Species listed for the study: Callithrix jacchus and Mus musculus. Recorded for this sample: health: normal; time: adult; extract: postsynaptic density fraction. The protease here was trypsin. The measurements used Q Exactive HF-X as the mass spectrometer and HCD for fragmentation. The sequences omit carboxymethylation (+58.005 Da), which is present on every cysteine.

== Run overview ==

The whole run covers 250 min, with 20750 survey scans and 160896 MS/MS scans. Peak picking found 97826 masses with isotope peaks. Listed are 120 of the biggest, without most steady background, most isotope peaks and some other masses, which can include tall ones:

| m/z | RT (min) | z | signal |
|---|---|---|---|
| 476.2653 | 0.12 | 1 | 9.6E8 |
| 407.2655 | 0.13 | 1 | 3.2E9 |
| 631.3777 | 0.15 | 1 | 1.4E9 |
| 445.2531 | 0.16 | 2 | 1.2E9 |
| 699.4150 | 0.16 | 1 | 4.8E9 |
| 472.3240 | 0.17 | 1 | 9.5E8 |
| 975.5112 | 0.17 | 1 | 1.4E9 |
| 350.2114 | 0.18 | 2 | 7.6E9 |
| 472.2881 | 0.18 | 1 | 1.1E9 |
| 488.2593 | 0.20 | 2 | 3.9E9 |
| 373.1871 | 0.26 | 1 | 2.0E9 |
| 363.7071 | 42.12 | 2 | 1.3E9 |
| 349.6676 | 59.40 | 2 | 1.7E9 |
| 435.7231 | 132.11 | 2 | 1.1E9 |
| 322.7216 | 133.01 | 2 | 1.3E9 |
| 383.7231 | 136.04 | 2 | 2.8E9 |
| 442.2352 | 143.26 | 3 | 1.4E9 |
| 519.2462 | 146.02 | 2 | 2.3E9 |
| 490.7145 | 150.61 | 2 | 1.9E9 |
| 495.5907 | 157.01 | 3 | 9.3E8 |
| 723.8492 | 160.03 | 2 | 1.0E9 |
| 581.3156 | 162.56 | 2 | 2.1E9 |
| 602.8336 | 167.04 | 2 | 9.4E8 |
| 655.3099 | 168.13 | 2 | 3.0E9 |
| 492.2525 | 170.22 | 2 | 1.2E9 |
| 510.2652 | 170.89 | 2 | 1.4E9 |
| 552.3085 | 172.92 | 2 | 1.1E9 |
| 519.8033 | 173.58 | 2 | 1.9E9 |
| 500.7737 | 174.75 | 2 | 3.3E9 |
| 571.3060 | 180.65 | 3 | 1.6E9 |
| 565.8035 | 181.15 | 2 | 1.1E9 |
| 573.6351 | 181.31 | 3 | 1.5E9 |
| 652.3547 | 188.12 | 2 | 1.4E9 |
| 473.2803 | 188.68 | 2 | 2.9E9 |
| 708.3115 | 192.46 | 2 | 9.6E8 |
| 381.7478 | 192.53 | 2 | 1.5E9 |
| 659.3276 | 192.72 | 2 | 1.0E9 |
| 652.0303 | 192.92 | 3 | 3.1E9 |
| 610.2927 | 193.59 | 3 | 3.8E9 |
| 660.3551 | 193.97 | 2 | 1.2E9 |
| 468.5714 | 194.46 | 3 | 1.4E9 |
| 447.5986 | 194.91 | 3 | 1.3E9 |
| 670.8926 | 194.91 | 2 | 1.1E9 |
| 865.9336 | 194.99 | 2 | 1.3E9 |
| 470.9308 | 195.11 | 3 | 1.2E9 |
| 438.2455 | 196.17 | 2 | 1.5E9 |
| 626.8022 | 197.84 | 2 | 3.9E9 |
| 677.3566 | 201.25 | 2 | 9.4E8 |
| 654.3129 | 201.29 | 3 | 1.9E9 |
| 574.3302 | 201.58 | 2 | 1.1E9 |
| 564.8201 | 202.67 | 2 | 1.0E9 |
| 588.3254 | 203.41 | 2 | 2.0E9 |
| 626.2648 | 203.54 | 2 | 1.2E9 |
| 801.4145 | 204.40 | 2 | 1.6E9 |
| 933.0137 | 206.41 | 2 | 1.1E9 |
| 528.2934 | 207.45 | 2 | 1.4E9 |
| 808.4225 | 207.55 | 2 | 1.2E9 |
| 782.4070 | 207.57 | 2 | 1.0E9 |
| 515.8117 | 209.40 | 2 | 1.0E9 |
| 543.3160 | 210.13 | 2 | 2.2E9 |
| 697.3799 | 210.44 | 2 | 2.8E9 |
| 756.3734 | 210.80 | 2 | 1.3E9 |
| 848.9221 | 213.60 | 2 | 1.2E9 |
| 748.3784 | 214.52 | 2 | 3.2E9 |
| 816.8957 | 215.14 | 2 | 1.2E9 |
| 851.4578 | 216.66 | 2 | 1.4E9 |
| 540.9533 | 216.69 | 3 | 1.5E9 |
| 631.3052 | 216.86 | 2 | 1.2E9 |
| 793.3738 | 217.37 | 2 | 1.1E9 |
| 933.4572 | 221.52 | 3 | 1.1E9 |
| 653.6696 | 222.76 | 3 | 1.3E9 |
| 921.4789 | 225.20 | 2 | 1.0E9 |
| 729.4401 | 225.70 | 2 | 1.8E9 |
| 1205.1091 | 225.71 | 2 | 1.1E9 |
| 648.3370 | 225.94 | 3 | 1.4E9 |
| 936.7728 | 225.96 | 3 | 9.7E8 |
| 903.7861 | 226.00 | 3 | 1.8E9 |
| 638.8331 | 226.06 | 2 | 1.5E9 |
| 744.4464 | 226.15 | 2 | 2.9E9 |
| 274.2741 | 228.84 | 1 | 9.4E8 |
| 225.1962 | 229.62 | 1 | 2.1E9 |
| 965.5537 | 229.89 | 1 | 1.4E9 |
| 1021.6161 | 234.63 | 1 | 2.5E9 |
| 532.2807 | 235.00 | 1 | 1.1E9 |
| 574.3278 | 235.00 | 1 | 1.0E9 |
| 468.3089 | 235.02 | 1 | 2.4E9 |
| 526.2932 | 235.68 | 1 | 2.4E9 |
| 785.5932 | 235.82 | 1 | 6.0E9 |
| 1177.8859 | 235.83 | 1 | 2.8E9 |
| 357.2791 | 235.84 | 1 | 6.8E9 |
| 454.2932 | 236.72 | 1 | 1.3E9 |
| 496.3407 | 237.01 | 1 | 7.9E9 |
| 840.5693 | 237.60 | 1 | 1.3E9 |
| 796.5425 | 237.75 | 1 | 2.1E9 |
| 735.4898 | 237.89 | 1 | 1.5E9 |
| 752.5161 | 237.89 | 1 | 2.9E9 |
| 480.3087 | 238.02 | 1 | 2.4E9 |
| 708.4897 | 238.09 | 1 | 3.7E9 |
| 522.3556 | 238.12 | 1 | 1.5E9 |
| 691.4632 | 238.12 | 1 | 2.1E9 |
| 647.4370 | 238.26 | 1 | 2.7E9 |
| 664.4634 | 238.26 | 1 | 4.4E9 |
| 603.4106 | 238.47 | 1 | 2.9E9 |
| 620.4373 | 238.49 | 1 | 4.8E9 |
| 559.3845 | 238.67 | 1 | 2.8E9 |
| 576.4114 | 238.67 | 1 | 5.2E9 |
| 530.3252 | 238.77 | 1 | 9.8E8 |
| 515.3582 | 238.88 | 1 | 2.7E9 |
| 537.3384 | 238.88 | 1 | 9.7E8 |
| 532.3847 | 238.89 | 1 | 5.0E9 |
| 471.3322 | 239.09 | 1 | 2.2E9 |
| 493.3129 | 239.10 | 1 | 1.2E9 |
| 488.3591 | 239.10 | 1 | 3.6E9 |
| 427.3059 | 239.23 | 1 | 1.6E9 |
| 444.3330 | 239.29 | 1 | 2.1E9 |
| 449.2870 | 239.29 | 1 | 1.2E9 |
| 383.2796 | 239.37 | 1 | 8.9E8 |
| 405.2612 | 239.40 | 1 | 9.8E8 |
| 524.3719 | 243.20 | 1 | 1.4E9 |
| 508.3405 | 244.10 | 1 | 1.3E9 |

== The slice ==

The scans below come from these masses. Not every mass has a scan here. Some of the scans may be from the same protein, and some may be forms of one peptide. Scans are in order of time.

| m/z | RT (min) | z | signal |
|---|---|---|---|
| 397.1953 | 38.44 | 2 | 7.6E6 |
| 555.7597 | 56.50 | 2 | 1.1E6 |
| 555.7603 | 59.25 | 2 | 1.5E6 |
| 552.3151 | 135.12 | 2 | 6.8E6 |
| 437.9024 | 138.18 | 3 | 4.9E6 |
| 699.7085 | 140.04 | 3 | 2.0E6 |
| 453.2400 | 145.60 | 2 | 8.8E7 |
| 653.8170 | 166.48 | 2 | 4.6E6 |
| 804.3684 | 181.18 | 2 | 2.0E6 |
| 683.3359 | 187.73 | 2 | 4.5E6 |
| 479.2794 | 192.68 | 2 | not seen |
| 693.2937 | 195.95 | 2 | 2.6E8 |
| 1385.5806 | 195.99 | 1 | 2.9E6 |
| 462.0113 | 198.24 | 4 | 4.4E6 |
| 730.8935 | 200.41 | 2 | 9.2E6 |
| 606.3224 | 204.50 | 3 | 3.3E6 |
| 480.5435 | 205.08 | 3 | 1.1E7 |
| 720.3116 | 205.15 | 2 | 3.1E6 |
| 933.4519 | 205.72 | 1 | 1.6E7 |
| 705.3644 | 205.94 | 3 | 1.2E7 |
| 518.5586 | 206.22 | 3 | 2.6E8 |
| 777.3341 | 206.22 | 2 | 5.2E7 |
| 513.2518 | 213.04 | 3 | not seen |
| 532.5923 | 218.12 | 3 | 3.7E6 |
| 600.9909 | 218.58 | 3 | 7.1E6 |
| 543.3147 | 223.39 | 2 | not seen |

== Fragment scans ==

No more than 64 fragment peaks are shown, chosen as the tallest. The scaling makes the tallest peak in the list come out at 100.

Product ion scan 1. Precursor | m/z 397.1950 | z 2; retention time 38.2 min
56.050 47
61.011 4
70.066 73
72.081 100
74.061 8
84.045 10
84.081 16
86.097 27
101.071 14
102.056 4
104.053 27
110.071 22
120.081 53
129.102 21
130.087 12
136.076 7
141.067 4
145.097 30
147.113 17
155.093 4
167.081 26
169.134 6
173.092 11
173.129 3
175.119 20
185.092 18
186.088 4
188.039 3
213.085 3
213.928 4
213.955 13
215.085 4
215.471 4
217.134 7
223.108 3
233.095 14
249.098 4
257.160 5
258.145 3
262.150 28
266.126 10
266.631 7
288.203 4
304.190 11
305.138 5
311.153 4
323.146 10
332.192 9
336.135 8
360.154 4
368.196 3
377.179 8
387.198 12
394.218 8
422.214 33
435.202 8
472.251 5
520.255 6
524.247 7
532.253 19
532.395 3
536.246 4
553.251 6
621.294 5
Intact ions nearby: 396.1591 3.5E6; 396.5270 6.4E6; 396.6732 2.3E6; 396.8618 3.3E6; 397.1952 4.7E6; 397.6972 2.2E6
Sequences that fit:
1. TAPFDSR - 0.98
Protein: Cytochrome c oxidase subunit (LOC100390127, F7DXQ1)
Explained peaks: 70.066 = Imm-P; 74.061 = a1; 120.081 = Imm-F; 145.097 = a2; 173.092 = b2; 175.119 = y1; 262.150 = y2; 311.153 = y5++; 360.154 = y3-NH3; 377.179 = y3; 524.247 = y4; 621.294 = y5

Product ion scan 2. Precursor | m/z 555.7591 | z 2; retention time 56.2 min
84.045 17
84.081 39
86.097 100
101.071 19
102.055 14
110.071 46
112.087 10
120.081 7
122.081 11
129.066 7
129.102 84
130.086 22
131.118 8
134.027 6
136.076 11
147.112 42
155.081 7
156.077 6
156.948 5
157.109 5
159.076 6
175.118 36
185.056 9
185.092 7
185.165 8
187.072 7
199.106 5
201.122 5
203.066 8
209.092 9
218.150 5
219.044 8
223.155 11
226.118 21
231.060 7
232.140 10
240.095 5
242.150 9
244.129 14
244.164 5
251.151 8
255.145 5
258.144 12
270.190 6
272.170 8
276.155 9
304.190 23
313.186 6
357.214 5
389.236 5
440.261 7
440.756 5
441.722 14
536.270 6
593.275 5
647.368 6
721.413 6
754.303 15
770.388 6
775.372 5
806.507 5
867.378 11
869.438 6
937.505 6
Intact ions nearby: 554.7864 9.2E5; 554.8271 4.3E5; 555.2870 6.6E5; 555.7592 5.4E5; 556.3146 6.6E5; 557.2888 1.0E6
Sequences that fit:
1. DKLCGPYEK - 0.99
Protein: Heat shock protein 105 kDa (HSPH1, F7HN07)
Explained peaks: 84.045 = Imm-E-H2O; 84.081 = Imm-K-NH3; 86.097 = Imm-L/I; 102.055 = Imm-E; 129.102 = y1-H2O; 130.086 = y1-NH3; 136.076 = Imm-Y; 147.112 = y1; 226.118 = b2-H2O; 244.129 = b2; 258.144 = y2-H2O; 276.155 = y2; 357.214 = b3; 536.270 = y4; 754.303 = y6; 867.378 = y7

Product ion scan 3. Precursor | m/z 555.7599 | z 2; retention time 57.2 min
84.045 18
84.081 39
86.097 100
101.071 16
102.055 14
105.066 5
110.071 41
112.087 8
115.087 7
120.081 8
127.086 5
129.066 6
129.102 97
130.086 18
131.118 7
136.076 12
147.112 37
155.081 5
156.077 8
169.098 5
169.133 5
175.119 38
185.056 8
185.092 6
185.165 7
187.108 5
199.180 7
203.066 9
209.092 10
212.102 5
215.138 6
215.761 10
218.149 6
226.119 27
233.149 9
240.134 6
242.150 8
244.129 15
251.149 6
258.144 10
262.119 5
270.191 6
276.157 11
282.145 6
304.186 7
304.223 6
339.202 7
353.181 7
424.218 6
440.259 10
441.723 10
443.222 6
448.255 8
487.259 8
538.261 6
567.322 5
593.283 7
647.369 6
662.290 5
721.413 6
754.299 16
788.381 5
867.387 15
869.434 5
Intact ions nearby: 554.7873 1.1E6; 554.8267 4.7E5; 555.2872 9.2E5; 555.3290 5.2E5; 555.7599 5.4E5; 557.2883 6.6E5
Same precursor as scan 2. Recurring here: that scan's b2, y1, y2, y6 and y7.
Sequences that fit:
1. DKLCGPYEK - 0.99
Protein: Heat shock protein 105 kDa (HSPH1, F7HN07)
Explained peaks: 84.045 = Imm-E-H2O; 84.081 = Imm-K-NH3; 86.097 = Imm-L/I; 102.055 = Imm-E; 129.102 = y1-H2O; 130.086 = y1-NH3; 136.076 = Imm-Y; 147.112 = y1; 226.119 = b2-H2O; 244.129 = b2; 258.144 = y2-H2O; 276.157 = y2; 339.202 = b3-H2O; 593.283 = y5; 754.299 = y6; 867.387 = y7

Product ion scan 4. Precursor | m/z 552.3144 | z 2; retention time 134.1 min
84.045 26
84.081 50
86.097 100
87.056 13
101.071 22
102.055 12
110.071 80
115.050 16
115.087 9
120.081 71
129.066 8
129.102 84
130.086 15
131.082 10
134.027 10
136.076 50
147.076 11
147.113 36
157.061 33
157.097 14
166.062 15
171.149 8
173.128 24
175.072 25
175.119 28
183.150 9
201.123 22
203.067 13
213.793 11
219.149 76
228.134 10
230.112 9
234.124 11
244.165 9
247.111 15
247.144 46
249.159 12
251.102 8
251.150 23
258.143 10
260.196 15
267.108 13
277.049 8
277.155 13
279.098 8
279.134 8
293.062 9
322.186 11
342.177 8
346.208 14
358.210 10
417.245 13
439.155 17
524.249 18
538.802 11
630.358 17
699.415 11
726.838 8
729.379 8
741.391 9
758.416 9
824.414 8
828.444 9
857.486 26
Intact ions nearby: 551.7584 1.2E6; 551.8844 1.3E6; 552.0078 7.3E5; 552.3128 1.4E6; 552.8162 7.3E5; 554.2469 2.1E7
Sequences that fit:
1. FVVQNVAAQK - 0.99
Protein: Heat shock protein 105 kDa (HSPH1, F7HN07)
Explained peaks: 84.045 = Imm-Q-NH3; 84.081 = Imm-K-NH3; 87.056 = Imm-N; 101.071 = Imm-Q; 120.081 = Imm-F; 129.102 = y1-H2O; 130.086 = y1-NH3; 147.113 = y1; 219.149 = a2; 247.144 = b2; 258.143 = y2-NH3; 342.177 = internal VQN; 346.208 = b3; 417.245 = y4; 630.358 = y6; 741.391 = b7-NH3; 758.416 = b7; 857.486 = y8

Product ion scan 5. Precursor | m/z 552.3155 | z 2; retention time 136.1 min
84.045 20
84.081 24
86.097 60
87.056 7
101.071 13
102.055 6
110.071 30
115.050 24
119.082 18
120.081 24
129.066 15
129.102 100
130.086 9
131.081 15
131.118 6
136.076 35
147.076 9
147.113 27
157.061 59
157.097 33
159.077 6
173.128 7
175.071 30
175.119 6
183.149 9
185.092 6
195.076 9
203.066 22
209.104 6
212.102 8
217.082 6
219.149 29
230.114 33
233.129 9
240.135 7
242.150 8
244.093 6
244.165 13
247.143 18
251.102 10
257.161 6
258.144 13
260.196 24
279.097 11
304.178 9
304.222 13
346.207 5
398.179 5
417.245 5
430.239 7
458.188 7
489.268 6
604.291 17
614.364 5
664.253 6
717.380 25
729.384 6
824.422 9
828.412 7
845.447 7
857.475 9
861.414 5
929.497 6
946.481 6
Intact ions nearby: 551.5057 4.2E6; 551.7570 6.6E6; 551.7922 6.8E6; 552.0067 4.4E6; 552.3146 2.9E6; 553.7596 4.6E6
Same precursor as scan 4, but 2 min later. The peaks in common include that scan's b2, b3, y1, y4 and y8.
Sequences that fit:
1. FVVQNVAAQK - 0.90
Protein: Heat shock protein 105 kDa (HSPH1, F7HN07)
Explained peaks: 84.045 = Imm-Q-NH3; 84.081 = Imm-K-NH3; 87.056 = Imm-N; 101.071 = Imm-Q; 120.081 = Imm-F; 129.102 = y1-H2O; 130.086 = y1-NH3; 147.113 = y1; 219.149 = a2; 247.143 = b2; 257.161 = y2-H2O; 258.144 = y2-NH3; 346.207 = b3; 417.245 = y4; 857.475 = y8
Looks chimeric with: GVTQIDNDLK, charge 2, m/z 551.79; its peaks: 157.097 = b2; 260.196 = y2; 489.268 = y4; 604.291 = y5; 717.380 = y6; 946.481 = y8

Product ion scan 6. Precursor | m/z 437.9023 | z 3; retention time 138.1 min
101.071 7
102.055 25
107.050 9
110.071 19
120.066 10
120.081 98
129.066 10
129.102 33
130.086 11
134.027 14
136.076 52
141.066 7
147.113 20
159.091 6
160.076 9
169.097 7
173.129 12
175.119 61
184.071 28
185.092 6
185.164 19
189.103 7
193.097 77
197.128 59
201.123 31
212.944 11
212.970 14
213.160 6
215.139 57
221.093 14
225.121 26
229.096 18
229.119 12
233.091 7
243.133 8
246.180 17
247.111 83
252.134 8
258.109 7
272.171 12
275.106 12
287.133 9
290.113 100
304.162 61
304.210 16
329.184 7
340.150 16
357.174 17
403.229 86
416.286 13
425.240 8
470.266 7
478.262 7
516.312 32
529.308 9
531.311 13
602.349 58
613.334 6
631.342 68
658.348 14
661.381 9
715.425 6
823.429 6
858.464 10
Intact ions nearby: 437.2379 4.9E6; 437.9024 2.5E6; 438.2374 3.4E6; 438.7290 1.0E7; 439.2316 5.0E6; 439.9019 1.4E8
Sequences that fit:
1. QDLPSLEEKPR - 0.90
Protein: Heat shock protein 105 kDa (HSPH1, F7HN07)
Explained peaks: 101.071 = a1; 102.055 = Imm-E; 175.119 = y1; 272.171 = y2; 329.184 = a3; 340.150 = b3-NH3; 357.174 = b3; 478.262 = y8++; 529.308 = y4; 658.348 = y5; 858.464 = y7

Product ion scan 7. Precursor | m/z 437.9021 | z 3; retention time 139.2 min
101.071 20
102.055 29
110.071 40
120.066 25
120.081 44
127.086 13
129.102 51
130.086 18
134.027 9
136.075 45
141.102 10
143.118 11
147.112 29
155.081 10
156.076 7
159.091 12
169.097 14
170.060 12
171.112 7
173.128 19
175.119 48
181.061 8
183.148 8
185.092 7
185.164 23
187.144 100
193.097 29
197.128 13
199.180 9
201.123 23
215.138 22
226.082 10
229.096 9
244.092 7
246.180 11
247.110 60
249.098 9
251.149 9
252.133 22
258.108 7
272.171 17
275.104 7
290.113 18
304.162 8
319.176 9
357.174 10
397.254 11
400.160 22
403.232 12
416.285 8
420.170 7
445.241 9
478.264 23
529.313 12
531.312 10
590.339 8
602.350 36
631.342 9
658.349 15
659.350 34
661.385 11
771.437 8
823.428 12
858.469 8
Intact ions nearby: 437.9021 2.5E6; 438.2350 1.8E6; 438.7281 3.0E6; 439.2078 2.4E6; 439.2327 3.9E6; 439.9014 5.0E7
Same precursor as scan 6. Shared peaks include scan 6's b3, y1, y2, y4, y5, y7 and y8++.
Sequences that fit:
1. QDLPSLEEKPR - 0.99
Protein: Heat shock protein 105 kDa (HSPH1, F7HN07)
Explained peaks: 101.071 = a1; 102.055 = Imm-E; 175.119 = y1; 226.082 = b2-H2O; 244.092 = b2; 272.171 = y2; 319.176 = y8+++; 357.174 = b3; 478.264 = y8++; 529.313 = y4; 658.349 = y5; 771.437 = y6; 858.469 = y7

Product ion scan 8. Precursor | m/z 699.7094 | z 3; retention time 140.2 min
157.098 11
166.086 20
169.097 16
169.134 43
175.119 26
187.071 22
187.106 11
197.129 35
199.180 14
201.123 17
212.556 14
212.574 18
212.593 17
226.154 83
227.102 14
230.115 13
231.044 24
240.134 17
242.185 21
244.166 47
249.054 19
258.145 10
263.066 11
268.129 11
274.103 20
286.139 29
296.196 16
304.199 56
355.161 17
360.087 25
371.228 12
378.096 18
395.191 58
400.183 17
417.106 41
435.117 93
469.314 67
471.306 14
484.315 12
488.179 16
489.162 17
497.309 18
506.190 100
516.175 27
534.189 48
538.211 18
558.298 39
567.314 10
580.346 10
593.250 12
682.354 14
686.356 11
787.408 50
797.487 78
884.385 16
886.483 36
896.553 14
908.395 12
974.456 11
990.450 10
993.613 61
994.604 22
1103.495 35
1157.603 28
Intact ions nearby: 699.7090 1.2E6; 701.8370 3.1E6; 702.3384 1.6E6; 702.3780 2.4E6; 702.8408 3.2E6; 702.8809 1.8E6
Sequences that fit:
1. IKELNNTCEPVVTQPKPK at M+1 - 0.99
Protein: Heat shock protein 105 kDa (HSPH1, F7HN07)
Explained peaks: 226.154 = y2-H2O; 242.185 = b2; 244.166 = y2; 296.196 = internal PVV; 371.228 = b3; 469.314 = y4; 484.315 = b4; 489.162 = internal TCEP; 497.309 = y9++; 580.346 = b5-H2O; 797.487 = y7; 896.553 = y8; 974.456 = b8; 993.613 = y9; 1103.495 = b9

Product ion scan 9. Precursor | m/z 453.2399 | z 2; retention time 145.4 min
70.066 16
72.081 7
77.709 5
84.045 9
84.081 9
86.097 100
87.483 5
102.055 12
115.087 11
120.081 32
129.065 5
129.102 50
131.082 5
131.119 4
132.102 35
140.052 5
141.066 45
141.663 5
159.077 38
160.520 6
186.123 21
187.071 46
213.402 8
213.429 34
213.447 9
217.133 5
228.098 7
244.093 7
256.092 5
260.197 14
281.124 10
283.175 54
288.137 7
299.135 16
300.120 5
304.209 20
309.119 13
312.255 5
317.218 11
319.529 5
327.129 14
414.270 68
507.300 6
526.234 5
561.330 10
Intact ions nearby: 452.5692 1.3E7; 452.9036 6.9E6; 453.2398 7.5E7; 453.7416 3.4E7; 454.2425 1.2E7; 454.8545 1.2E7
Sequences that fit:
1. ADGTFPGKI - 0.99
Protein: Cytochrome c oxidase subunit (LOC100390127, F7DXQ1)
Explained peaks: 70.066 = Imm-P; 84.081 = Imm-K-NH3; 86.097 = Imm-L/I; 120.081 = Imm-F; 132.102 = y1; 159.077 = a2; 186.123 = internal GK; 187.071 = b2; 244.093 = b3; 260.197 = y2; 283.175 = internal PGK; 317.218 = y3; 327.129 = b4-H2O; 414.270 = y4

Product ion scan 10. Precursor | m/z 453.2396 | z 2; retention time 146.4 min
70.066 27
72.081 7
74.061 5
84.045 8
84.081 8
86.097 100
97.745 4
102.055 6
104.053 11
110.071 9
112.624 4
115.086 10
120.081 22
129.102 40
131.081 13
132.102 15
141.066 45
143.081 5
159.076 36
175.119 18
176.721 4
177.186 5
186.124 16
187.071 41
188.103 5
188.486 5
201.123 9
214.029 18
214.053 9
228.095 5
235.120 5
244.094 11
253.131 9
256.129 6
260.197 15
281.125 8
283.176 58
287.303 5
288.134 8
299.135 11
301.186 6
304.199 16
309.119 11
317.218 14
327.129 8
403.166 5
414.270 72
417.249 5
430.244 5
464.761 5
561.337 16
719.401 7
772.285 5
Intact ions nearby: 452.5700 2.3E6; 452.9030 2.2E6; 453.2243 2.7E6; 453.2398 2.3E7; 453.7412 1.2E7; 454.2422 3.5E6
The same precursor as scan 9. Recurring here: scan 9's b2, b3, y1, y2, y3 and y4.
Sequences that fit:
1. ADGTFPGKI - 0.99
Protein: Cytochrome c oxidase subunit (LOC100390127, F7DXQ1)
Explained peaks: 70.066 = Imm-P; 74.061 = Imm-T; 84.081 = Imm-K-NH3; 86.097 = Imm-L/I; 120.081 = Imm-F; 132.102 = y1; 159.076 = a2; 186.124 = internal GK; 187.071 = b2; 244.094 = b3; 260.197 = y2; 283.176 = internal PGK; 317.218 = y3; 327.129 = b4-H2O; 414.270 = y4; 430.244 = internal FPGK; 561.337 = y5; 719.401 = y7

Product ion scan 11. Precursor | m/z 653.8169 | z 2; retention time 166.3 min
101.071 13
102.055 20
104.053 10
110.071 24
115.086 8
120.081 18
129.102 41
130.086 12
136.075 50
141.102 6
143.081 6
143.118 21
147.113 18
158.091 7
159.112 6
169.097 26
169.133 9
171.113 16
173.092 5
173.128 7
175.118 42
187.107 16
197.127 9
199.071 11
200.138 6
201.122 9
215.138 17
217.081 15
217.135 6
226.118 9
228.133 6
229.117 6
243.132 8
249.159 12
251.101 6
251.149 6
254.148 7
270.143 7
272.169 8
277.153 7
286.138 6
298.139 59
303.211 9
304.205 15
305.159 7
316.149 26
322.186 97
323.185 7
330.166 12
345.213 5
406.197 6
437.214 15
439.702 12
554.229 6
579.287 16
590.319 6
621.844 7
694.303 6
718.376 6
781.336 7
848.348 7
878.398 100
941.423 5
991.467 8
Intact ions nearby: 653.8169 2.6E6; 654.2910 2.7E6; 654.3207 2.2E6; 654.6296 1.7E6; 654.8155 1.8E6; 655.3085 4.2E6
Sequences that fit:
1. VSELPSDFQER - 0.99
Protein: Brain enriched guanylate kinase associated (BEGAIN, A0A2R8MJT9)
Explained peaks: 101.071 = Imm-Q; 102.055 = Imm-E; 120.081 = Imm-F; 158.091 = y1-NH3; 159.112 = a2; 169.097 = b2-H2O; 175.118 = y1; 187.107 = b2; 298.139 = b3-H2O; 316.149 = b3; 330.166 = internal SEL; 439.702 = y7++; 579.287 = y4; 878.398 = y7

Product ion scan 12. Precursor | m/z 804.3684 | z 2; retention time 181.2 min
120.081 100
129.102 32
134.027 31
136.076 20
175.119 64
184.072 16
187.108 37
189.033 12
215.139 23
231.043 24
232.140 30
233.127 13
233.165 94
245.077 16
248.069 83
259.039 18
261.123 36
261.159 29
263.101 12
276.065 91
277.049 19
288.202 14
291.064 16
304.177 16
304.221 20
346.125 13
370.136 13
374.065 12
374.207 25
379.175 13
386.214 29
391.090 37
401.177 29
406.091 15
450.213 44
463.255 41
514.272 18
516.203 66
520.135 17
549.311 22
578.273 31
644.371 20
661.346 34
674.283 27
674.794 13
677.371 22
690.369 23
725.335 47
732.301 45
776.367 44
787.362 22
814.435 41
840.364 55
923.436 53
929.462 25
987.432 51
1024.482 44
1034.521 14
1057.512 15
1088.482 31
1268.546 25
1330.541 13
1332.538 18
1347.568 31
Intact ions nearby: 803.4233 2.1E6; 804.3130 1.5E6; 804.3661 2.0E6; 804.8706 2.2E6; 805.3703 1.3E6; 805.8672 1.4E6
Sequences that fit:
1. FICEQDHQNFLR - 0.99
Protein: Heat shock protein 105 kDa (HSPH1, F7HN07)
Explained peaks: 120.081 = Imm-F; 175.119 = y1; 233.165 = a2; 261.159 = b2; 288.202 = y2; 549.311 = y4; 674.283 = y10++; 677.371 = y5; 814.435 = y6; 929.462 = y7; 1057.512 = y8; 1330.541 = y10-NH3; 1347.568 = y10

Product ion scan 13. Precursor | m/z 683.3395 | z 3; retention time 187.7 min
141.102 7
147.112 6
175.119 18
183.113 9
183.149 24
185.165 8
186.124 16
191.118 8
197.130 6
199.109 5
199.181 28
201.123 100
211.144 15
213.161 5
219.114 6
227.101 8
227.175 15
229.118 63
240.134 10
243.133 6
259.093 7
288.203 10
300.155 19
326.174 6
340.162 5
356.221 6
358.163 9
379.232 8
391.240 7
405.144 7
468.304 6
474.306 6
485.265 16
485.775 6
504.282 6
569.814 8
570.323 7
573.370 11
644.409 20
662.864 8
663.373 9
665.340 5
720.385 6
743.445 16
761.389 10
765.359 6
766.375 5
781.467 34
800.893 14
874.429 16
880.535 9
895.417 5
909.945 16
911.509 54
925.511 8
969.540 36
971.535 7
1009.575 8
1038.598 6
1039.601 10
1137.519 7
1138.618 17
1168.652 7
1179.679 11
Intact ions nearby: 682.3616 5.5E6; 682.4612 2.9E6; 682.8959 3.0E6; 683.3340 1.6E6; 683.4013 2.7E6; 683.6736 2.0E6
Sequences that fit:
1. DLAFCDGVEKPGPRPPYK at M+1 - 0.99
Protein: Brain enriched guanylate kinase associated (BEGAIN, A0A2R8MJT9)
Explained peaks: 147.112 = y1; 201.123 = a2; 229.118 = b2; 300.155 = b3; 504.282 = y4; 720.385 = y13++; 800.893 = y14++; 874.429 = y15++; 909.945 = y16++; 911.509 = y8; 1039.601 = y9; 1168.652 = y10

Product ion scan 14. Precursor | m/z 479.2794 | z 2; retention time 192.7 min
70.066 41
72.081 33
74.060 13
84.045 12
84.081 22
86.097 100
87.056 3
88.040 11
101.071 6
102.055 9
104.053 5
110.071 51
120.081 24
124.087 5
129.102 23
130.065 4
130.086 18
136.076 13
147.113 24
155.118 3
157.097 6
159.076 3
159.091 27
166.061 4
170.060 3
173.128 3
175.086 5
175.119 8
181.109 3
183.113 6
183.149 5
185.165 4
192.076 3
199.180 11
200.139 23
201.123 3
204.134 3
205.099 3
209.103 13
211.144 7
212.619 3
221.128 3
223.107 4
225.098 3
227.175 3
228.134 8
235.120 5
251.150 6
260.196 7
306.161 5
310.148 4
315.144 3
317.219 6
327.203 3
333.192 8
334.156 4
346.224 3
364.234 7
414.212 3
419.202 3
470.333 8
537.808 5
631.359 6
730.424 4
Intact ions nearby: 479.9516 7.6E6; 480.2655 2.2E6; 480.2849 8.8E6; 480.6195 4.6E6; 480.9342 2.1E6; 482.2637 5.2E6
Sequences that fit:
1. NLVWQLGK - 0.45
Protein: Heat shock protein 105 kDa (HSPH1, F7HN07), if the peptide is right
Explained peaks: 72.081 = Imm-V; 84.045 = Imm-Q-NH3; 84.081 = Imm-K-NH3; 86.097 = Imm-L/I; 87.056 = a1; 101.071 = Imm-Q; 129.102 = y1-H2O; 130.086 = y1-NH3; 147.113 = y1; 159.091 = Imm-W; 200.139 = a2; 204.134 = y2; 228.134 = b2; 317.219 = y3; 327.203 = b3; 414.212 = internal VWQ; 631.359 = y5; 730.424 = y6

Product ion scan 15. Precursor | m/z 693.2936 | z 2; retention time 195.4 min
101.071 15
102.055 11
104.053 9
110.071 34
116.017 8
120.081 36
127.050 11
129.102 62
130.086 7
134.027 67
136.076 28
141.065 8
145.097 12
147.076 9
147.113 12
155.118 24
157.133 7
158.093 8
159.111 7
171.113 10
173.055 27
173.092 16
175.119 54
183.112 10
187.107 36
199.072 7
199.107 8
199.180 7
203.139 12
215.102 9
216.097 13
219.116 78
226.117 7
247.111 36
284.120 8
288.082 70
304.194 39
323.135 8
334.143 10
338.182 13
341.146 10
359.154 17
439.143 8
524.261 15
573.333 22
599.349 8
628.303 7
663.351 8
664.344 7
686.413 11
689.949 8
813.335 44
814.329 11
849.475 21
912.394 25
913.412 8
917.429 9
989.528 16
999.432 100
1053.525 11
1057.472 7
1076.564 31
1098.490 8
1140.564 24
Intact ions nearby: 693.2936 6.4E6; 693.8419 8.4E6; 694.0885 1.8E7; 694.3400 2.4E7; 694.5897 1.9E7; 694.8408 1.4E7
Sequences that fit:
1. GDDVSVCQWYR - 0.99
Protein: Cytochrome c oxidase subunit (LOC100390127, F7DXQ1)
Explained peaks: 101.071 = Imm-Q; 136.076 = Imm-Y; 158.093 = y1-NH3; 173.055 = b2; 175.119 = y1; 288.082 = b3; 338.182 = y2; 524.261 = y3; 813.335 = y5; 912.394 = y6; 999.432 = y7; 1098.490 = y8

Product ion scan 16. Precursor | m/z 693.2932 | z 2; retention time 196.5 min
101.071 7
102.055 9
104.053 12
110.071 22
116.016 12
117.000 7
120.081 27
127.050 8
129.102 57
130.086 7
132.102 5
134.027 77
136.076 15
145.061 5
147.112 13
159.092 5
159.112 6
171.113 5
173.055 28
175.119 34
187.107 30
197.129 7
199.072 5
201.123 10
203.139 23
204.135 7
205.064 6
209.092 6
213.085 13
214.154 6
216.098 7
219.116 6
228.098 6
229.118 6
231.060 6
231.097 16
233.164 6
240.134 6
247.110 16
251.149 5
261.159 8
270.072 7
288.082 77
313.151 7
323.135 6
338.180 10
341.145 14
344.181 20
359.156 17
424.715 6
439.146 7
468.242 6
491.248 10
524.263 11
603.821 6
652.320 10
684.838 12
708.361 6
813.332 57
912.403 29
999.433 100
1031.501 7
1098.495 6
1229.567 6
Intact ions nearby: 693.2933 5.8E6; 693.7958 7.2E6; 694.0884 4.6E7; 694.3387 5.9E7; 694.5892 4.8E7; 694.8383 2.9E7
The same precursor as scan 15. Shared peaks include that scan's b3, y1, y2, y3, y5, y6, y7 and y8.
Sequences that fit:
1. GDDVSVCQWYR - 0.99
Protein: Cytochrome c oxidase subunit (LOC100390127, F7DXQ1)
Explained peaks: 101.071 = Imm-Q; 136.076 = Imm-Y; 145.061 = a2; 159.092 = Imm-W; 173.055 = b2; 175.119 = y1; 270.072 = b3-H2O; 288.082 = b3; 338.180 = y2; 524.263 = y3; 652.320 = y4; 813.332 = y5; 912.403 = y6; 999.433 = y7; 1098.495 = y8

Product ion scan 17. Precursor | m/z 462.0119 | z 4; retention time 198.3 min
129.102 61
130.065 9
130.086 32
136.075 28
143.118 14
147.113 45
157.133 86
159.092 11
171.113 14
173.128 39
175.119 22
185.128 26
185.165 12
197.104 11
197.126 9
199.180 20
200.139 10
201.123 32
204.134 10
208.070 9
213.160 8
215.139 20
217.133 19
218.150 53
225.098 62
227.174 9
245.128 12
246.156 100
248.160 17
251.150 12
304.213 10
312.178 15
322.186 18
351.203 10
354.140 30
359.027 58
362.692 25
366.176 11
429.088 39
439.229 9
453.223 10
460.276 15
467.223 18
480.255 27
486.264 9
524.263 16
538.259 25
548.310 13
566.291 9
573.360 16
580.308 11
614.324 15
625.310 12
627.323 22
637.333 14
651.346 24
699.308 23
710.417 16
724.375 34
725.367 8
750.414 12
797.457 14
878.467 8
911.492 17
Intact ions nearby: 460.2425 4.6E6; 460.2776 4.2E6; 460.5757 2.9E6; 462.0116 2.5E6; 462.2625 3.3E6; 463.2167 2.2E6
Sequences that fit:
1. ALSHEIVALNSHLLEAK - 0.99
Protein: Brain enriched guanylate kinase associated (BEGAIN, A0A2R8MJT9)
Explained peaks: 129.102 = y1-H2O; 130.086 = y1-NH3; 147.113 = y1; 157.133 = a2; 185.128 = b2; 200.139 = y2-H2O; 201.123 = y2-NH3; 218.150 = y2; 354.140 = internal SHE; 460.276 = y4; 467.223 = internal LSHE; 538.259 = b5; 548.310 = y10++; 573.360 = y5; 651.346 = b6; 710.417 = y6; 750.414 = b7; 797.457 = y7; 911.492 = y8

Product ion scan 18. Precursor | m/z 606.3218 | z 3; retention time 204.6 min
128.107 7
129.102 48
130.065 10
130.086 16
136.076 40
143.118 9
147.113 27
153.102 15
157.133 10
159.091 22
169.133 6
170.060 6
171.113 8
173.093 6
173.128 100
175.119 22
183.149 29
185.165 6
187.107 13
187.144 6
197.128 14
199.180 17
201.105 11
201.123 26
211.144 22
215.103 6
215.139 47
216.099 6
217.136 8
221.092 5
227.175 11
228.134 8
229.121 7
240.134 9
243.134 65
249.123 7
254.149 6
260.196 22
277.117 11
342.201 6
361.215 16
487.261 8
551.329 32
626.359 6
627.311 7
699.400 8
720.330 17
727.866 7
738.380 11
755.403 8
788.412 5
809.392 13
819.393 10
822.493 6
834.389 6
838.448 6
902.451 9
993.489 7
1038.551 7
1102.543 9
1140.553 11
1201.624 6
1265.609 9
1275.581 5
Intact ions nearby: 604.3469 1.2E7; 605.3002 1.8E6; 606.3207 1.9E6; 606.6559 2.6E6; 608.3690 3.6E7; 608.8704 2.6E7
Sequences that fit:
1. IEVPLYSLM[+15.9949]EQTHLK - 0.99
Protein: Heat shock protein 105 kDa (HSPH1, F7HN07)
Explained peaks: 129.102 = y1-H2O; 130.086 = y1-NH3; 136.076 = Imm-Y; 147.113 = y1; 215.139 = a2; 243.134 = b2; 260.196 = y2; 342.201 = b3; 626.359 = y5; 738.380 = y12++; 755.403 = y6; 1038.551 = y9-CH4SO; 1201.624 = y10-CH4SO; 1265.609 = y10

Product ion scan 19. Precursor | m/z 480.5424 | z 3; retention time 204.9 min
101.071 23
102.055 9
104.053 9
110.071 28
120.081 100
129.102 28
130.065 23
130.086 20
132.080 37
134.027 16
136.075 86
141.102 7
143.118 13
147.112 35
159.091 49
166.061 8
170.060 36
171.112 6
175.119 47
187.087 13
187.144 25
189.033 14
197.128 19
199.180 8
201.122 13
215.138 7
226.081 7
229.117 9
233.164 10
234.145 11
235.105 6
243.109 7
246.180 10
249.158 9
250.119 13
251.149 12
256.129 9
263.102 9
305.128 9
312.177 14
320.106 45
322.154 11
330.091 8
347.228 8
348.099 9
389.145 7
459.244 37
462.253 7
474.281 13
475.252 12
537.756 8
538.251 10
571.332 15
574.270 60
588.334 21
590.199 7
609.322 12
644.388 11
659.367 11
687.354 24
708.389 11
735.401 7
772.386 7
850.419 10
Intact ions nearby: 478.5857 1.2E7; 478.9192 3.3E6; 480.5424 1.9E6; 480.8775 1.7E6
Sequences that fit:
1. CWQNYLDFHR - 0.99
Protein: Cytochrome c oxidase subunit (LOC100390127, F7DXQ1)
Explained peaks: 101.071 = Imm-Q; 110.071 = Imm-H; 120.081 = Imm-F; 134.027 = a1; 136.075 = Imm-Y; 159.091 = Imm-W; 175.119 = y1; 201.122 = internal LD-CO; 229.117 = internal LD; 235.105 = internal DF-CO; 243.109 = internal QN; 263.102 = internal DF; 312.177 = y2; 320.106 = a2; 330.091 = b2-H2O; 348.099 = b2; 459.244 = y3; 537.756 = y8-H2O++; 538.251 = y8-NH3++; 574.270 = y4; 590.199 = b4; 687.354 = y5; 850.419 = y6

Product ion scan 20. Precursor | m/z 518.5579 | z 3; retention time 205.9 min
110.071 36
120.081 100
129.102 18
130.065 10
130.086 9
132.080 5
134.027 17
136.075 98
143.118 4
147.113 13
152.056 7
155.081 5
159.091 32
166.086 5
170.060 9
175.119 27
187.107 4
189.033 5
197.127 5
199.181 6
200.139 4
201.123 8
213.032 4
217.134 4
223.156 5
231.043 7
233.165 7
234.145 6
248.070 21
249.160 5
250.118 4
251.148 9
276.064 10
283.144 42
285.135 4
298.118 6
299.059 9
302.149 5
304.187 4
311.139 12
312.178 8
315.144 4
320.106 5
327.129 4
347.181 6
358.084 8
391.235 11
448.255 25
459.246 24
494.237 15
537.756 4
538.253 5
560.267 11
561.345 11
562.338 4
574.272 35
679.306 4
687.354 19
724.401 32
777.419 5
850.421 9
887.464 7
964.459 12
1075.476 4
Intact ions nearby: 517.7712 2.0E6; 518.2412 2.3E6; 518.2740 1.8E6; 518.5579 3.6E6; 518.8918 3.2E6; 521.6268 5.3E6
Relative to scan 19, the neutral mass is about 114.05 Da heavier. The peaks in common include that scan's y1, y2, y3, y4, y5 and y6.
Sequences that fit:
1. NCWQNYLDFHR - 0.99
Protein: Cytochrome c oxidase subunit (LOC100390127, F7DXQ1)
Explained peaks: 110.071 = Imm-H; 120.081 = Imm-F; 136.075 = Imm-Y; 159.091 = Imm-W; 175.119 = y1; 248.070 = a2; 276.064 = b2; 285.135 = internal FH; 312.178 = y2; 315.144 = internal WQ; 459.246 = y3; 537.756 = y8-H2O++; 538.253 = y8-NH3++; 574.272 = y4; 687.354 = y5; 850.421 = y6; 964.459 = y7
Looks chimeric with: FYYLGPFK, charge 2, m/z 517.77; its peaks: 147.113 = y1; 311.139 = b2; 391.235 = y3; 448.255 = y4; 724.401 = y6; 887.464 = y7

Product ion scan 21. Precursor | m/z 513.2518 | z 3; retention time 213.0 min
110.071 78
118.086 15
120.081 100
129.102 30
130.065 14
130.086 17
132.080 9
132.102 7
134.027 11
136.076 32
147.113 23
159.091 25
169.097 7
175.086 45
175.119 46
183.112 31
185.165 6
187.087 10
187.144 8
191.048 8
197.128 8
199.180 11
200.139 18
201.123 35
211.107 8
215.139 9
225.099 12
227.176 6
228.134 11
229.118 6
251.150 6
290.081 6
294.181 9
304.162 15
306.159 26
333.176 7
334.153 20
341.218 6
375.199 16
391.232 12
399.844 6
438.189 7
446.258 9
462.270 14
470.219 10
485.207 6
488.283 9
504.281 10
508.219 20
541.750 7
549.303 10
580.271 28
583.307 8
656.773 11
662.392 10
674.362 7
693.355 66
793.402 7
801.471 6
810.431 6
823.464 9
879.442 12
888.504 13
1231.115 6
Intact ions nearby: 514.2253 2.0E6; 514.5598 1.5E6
Sequences that fit:
1. GCALQCAILSPAFK - 0.99
Protein: Heat shock protein 105 kDa (HSPH1, F7HN07) (or a close relative)
Explained peaks: 120.081 = Imm-F; 129.102 = y1-H2O; 130.086 = y1-NH3; 147.113 = y1; 183.112 = y3++; 191.048 = a2; 290.081 = b3; 294.181 = y2; 462.270 = y4; 549.303 = y5; 662.392 = y6

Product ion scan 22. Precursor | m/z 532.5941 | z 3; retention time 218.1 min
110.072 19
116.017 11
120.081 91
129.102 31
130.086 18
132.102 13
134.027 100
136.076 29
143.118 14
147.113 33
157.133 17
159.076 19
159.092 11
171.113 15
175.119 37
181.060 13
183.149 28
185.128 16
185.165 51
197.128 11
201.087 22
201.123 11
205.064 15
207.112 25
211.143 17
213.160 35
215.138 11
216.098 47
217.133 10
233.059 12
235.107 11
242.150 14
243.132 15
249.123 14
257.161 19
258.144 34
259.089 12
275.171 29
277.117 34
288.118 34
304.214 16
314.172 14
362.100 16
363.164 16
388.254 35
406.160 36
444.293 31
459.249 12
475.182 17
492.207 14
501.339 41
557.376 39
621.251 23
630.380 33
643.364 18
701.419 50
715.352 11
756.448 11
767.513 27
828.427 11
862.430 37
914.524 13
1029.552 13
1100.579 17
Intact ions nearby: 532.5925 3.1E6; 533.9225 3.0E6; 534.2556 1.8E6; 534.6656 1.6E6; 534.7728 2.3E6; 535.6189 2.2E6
Sequences that fit:
1. SQFEELCAELLQK - 0.99
Protein: Heat shock protein 105 kDa (HSPH1, F7HN07)
Explained peaks: 120.081 = Imm-F; 129.102 = y1-H2O; 130.086 = y1-NH3; 147.113 = y1; 216.098 = b2; 257.161 = y2-H2O; 258.144 = y2-NH3; 275.171 = y2; 314.172 = internal AEL; 362.100 = internal CAE; 363.164 = b3; 388.254 = y3; 406.160 = internal FEE; 475.182 = b4-NH3; 492.207 = b4; 501.339 = y4; 621.251 = b5; 630.380 = y5; 701.419 = y6; 862.430 = y7
Looks chimeric with: VLVALADGTLAIFHR, charge 3, m/z 532.65; its peaks: 175.119 = y1; 213.160 = b2; 459.249 = y3; 643.364 = y5; 756.448 = y6; 914.524 = y8; 1029.552 = y9; 1100.579 = y10

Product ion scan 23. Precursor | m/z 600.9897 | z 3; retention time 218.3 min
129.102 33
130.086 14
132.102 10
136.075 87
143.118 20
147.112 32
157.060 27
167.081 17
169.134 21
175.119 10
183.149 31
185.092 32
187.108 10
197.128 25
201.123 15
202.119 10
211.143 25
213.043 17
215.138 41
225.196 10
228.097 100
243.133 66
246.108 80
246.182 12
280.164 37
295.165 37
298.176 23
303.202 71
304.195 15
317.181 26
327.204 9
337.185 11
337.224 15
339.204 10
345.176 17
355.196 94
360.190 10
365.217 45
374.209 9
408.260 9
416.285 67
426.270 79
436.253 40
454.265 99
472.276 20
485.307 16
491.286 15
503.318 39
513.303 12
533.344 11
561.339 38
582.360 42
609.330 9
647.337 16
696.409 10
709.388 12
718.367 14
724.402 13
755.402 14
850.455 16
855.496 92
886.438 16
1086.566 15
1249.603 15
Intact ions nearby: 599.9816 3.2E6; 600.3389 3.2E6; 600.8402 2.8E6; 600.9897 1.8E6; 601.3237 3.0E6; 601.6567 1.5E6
Compared with scan 18, the neutral mass is about 16.00 Da lighter. Shared peaks include scan 18's b2, y1 and y6. Shifted by that mass: scan 18's y10 to 1249.603.
Sequences that fit:
1. IEVPLYSLMEQTHLK - 0.90
Protein: Heat shock protein 105 kDa (HSPH1, F7HN07)
Explained peaks: 129.102 = y1-H2O; 130.086 = y1-NH3; 136.075 = Imm-Y; 147.112 = y1; 215.138 = a2; 243.133 = b2; 609.330 = y5-NH3; 755.402 = y6; 886.438 = y7; 1086.566 = y9; 1249.603 = y10

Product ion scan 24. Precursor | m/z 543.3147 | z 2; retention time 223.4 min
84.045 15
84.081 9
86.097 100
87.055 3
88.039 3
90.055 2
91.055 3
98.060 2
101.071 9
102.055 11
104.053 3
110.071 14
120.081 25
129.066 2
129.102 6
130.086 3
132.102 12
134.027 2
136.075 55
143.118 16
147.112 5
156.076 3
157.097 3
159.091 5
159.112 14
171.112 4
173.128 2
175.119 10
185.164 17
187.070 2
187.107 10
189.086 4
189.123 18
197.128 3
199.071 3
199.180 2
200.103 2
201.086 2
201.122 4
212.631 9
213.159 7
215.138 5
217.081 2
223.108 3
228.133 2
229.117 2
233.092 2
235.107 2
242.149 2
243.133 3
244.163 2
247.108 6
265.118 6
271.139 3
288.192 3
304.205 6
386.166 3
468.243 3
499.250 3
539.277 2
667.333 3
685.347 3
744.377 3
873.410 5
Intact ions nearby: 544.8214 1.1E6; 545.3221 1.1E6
Sequences that fit:
1. SVLDAAQIVGL - 0.75
Protein: Heat shock protein 105 kDa (HSPH1, F7HN07), if the peptide is right
Explained peaks: 84.045 = Imm-Q-NH3; 86.097 = Imm-L/I; 88.039 = Imm-D; 101.071 = Imm-Q; 132.102 = y1; 159.112 = a2; 171.112 = y2-H2O; 187.107 = b2; 189.123 = y2; 271.139 = internal AAQ; 288.192 = y3; 386.166 = internal DAAQ; 468.243 = b5-H2O; 539.277 = b6-H2O; 667.333 = b7-H2O; 685.347 = b7

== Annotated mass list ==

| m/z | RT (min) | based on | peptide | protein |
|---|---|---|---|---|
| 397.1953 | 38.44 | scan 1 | TAPFDSR | Cytochrome c oxidase subunit (F7DXQ1) |
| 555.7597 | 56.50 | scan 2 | DKLCGPYEK | HSPH1 |
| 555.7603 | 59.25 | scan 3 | DKLCGPYEK | HSPH1 |
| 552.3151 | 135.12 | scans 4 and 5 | FVVQNVAAQK | HSPH1 |
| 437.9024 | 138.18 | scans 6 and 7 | QDLPSLEEKPR | HSPH1 |
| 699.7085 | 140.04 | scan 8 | IKELNNTCEPVVTQPKPK at M+1 | HSPH1 |
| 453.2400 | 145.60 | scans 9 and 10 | ADGTFPGKI | Cytochrome c oxidase subunit (F7DXQ1) |
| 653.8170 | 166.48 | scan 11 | VSELPSDFQER | BEGAIN |
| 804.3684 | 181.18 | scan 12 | FICEQDHQNFLR | HSPH1 |
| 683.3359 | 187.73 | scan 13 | DLAFCDGVEKPGPRPPYK at M+1 | BEGAIN |
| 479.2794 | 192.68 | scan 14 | NLVWQLGK (only a guess) | HSPH1, if the peptide is right |
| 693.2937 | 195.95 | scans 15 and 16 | GDDVSVCQWYR | Cytochrome c oxidase subunit (F7DXQ1) |
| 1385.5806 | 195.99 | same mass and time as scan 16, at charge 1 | GDDVSVCQWYR | Cytochrome c oxidase subunit (F7DXQ1) |
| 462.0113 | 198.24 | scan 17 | ALSHEIVALNSHLLEAK | BEGAIN |
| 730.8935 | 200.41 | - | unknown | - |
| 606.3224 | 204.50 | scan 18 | IEVPLYSLM[+15.9949]EQTHLK | HSPH1 |
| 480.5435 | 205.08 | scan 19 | CWQNYLDFHR | Cytochrome c oxidase subunit (F7DXQ1) |
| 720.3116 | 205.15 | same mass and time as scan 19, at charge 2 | CWQNYLDFHR | Cytochrome c oxidase subunit (F7DXQ1) |
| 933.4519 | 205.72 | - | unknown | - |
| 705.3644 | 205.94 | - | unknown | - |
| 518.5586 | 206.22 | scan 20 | NCWQNYLDFHR | Cytochrome c oxidase subunit (F7DXQ1) |
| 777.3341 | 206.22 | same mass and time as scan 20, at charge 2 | NCWQNYLDFHR | Cytochrome c oxidase subunit (F7DXQ1) |
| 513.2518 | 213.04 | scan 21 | GCALQCAILSPAFK | HSPH1 (or a close relative) |
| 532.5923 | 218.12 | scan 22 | SQFEELCAELLQK | HSPH1 |
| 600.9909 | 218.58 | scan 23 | IEVPLYSLMEQTHLK | HSPH1 |
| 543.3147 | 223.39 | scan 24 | SVLDAAQIVGL (uncertain) | HSPH1, if the peptide is right |

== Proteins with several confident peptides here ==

- Scans 1, 9, 10, 15, 16, 19 and 20: 5 peptides of Cytochrome c oxidase subunit (LOC100390127, F7DXQ1). These scans cover residues 14-20, 29-39, 48-58 and 78-86 of its 86 residues.
- Scans 2, 3, 4, 5, 6, 7, 8, 12, 18, 21, 22 and 23: 8 peptides of Heat shock protein 105 kDa (HSPH1, F7HN07). These scans cover residues 186-196, 304-331, 375-388, 462-471, 648-668 and 790-807 of its 859 residues. 1 of the peptides could also come from a close relative. Scans 14 and 24 may belong here too.
- Scans 11, 13 and 17: 3 peptides of Brain enriched guanylate kinase associated (BEGAIN, A0A2R8MJT9). These scans cover residues 310-326, 362-372 and 425-442 of its 812 residues.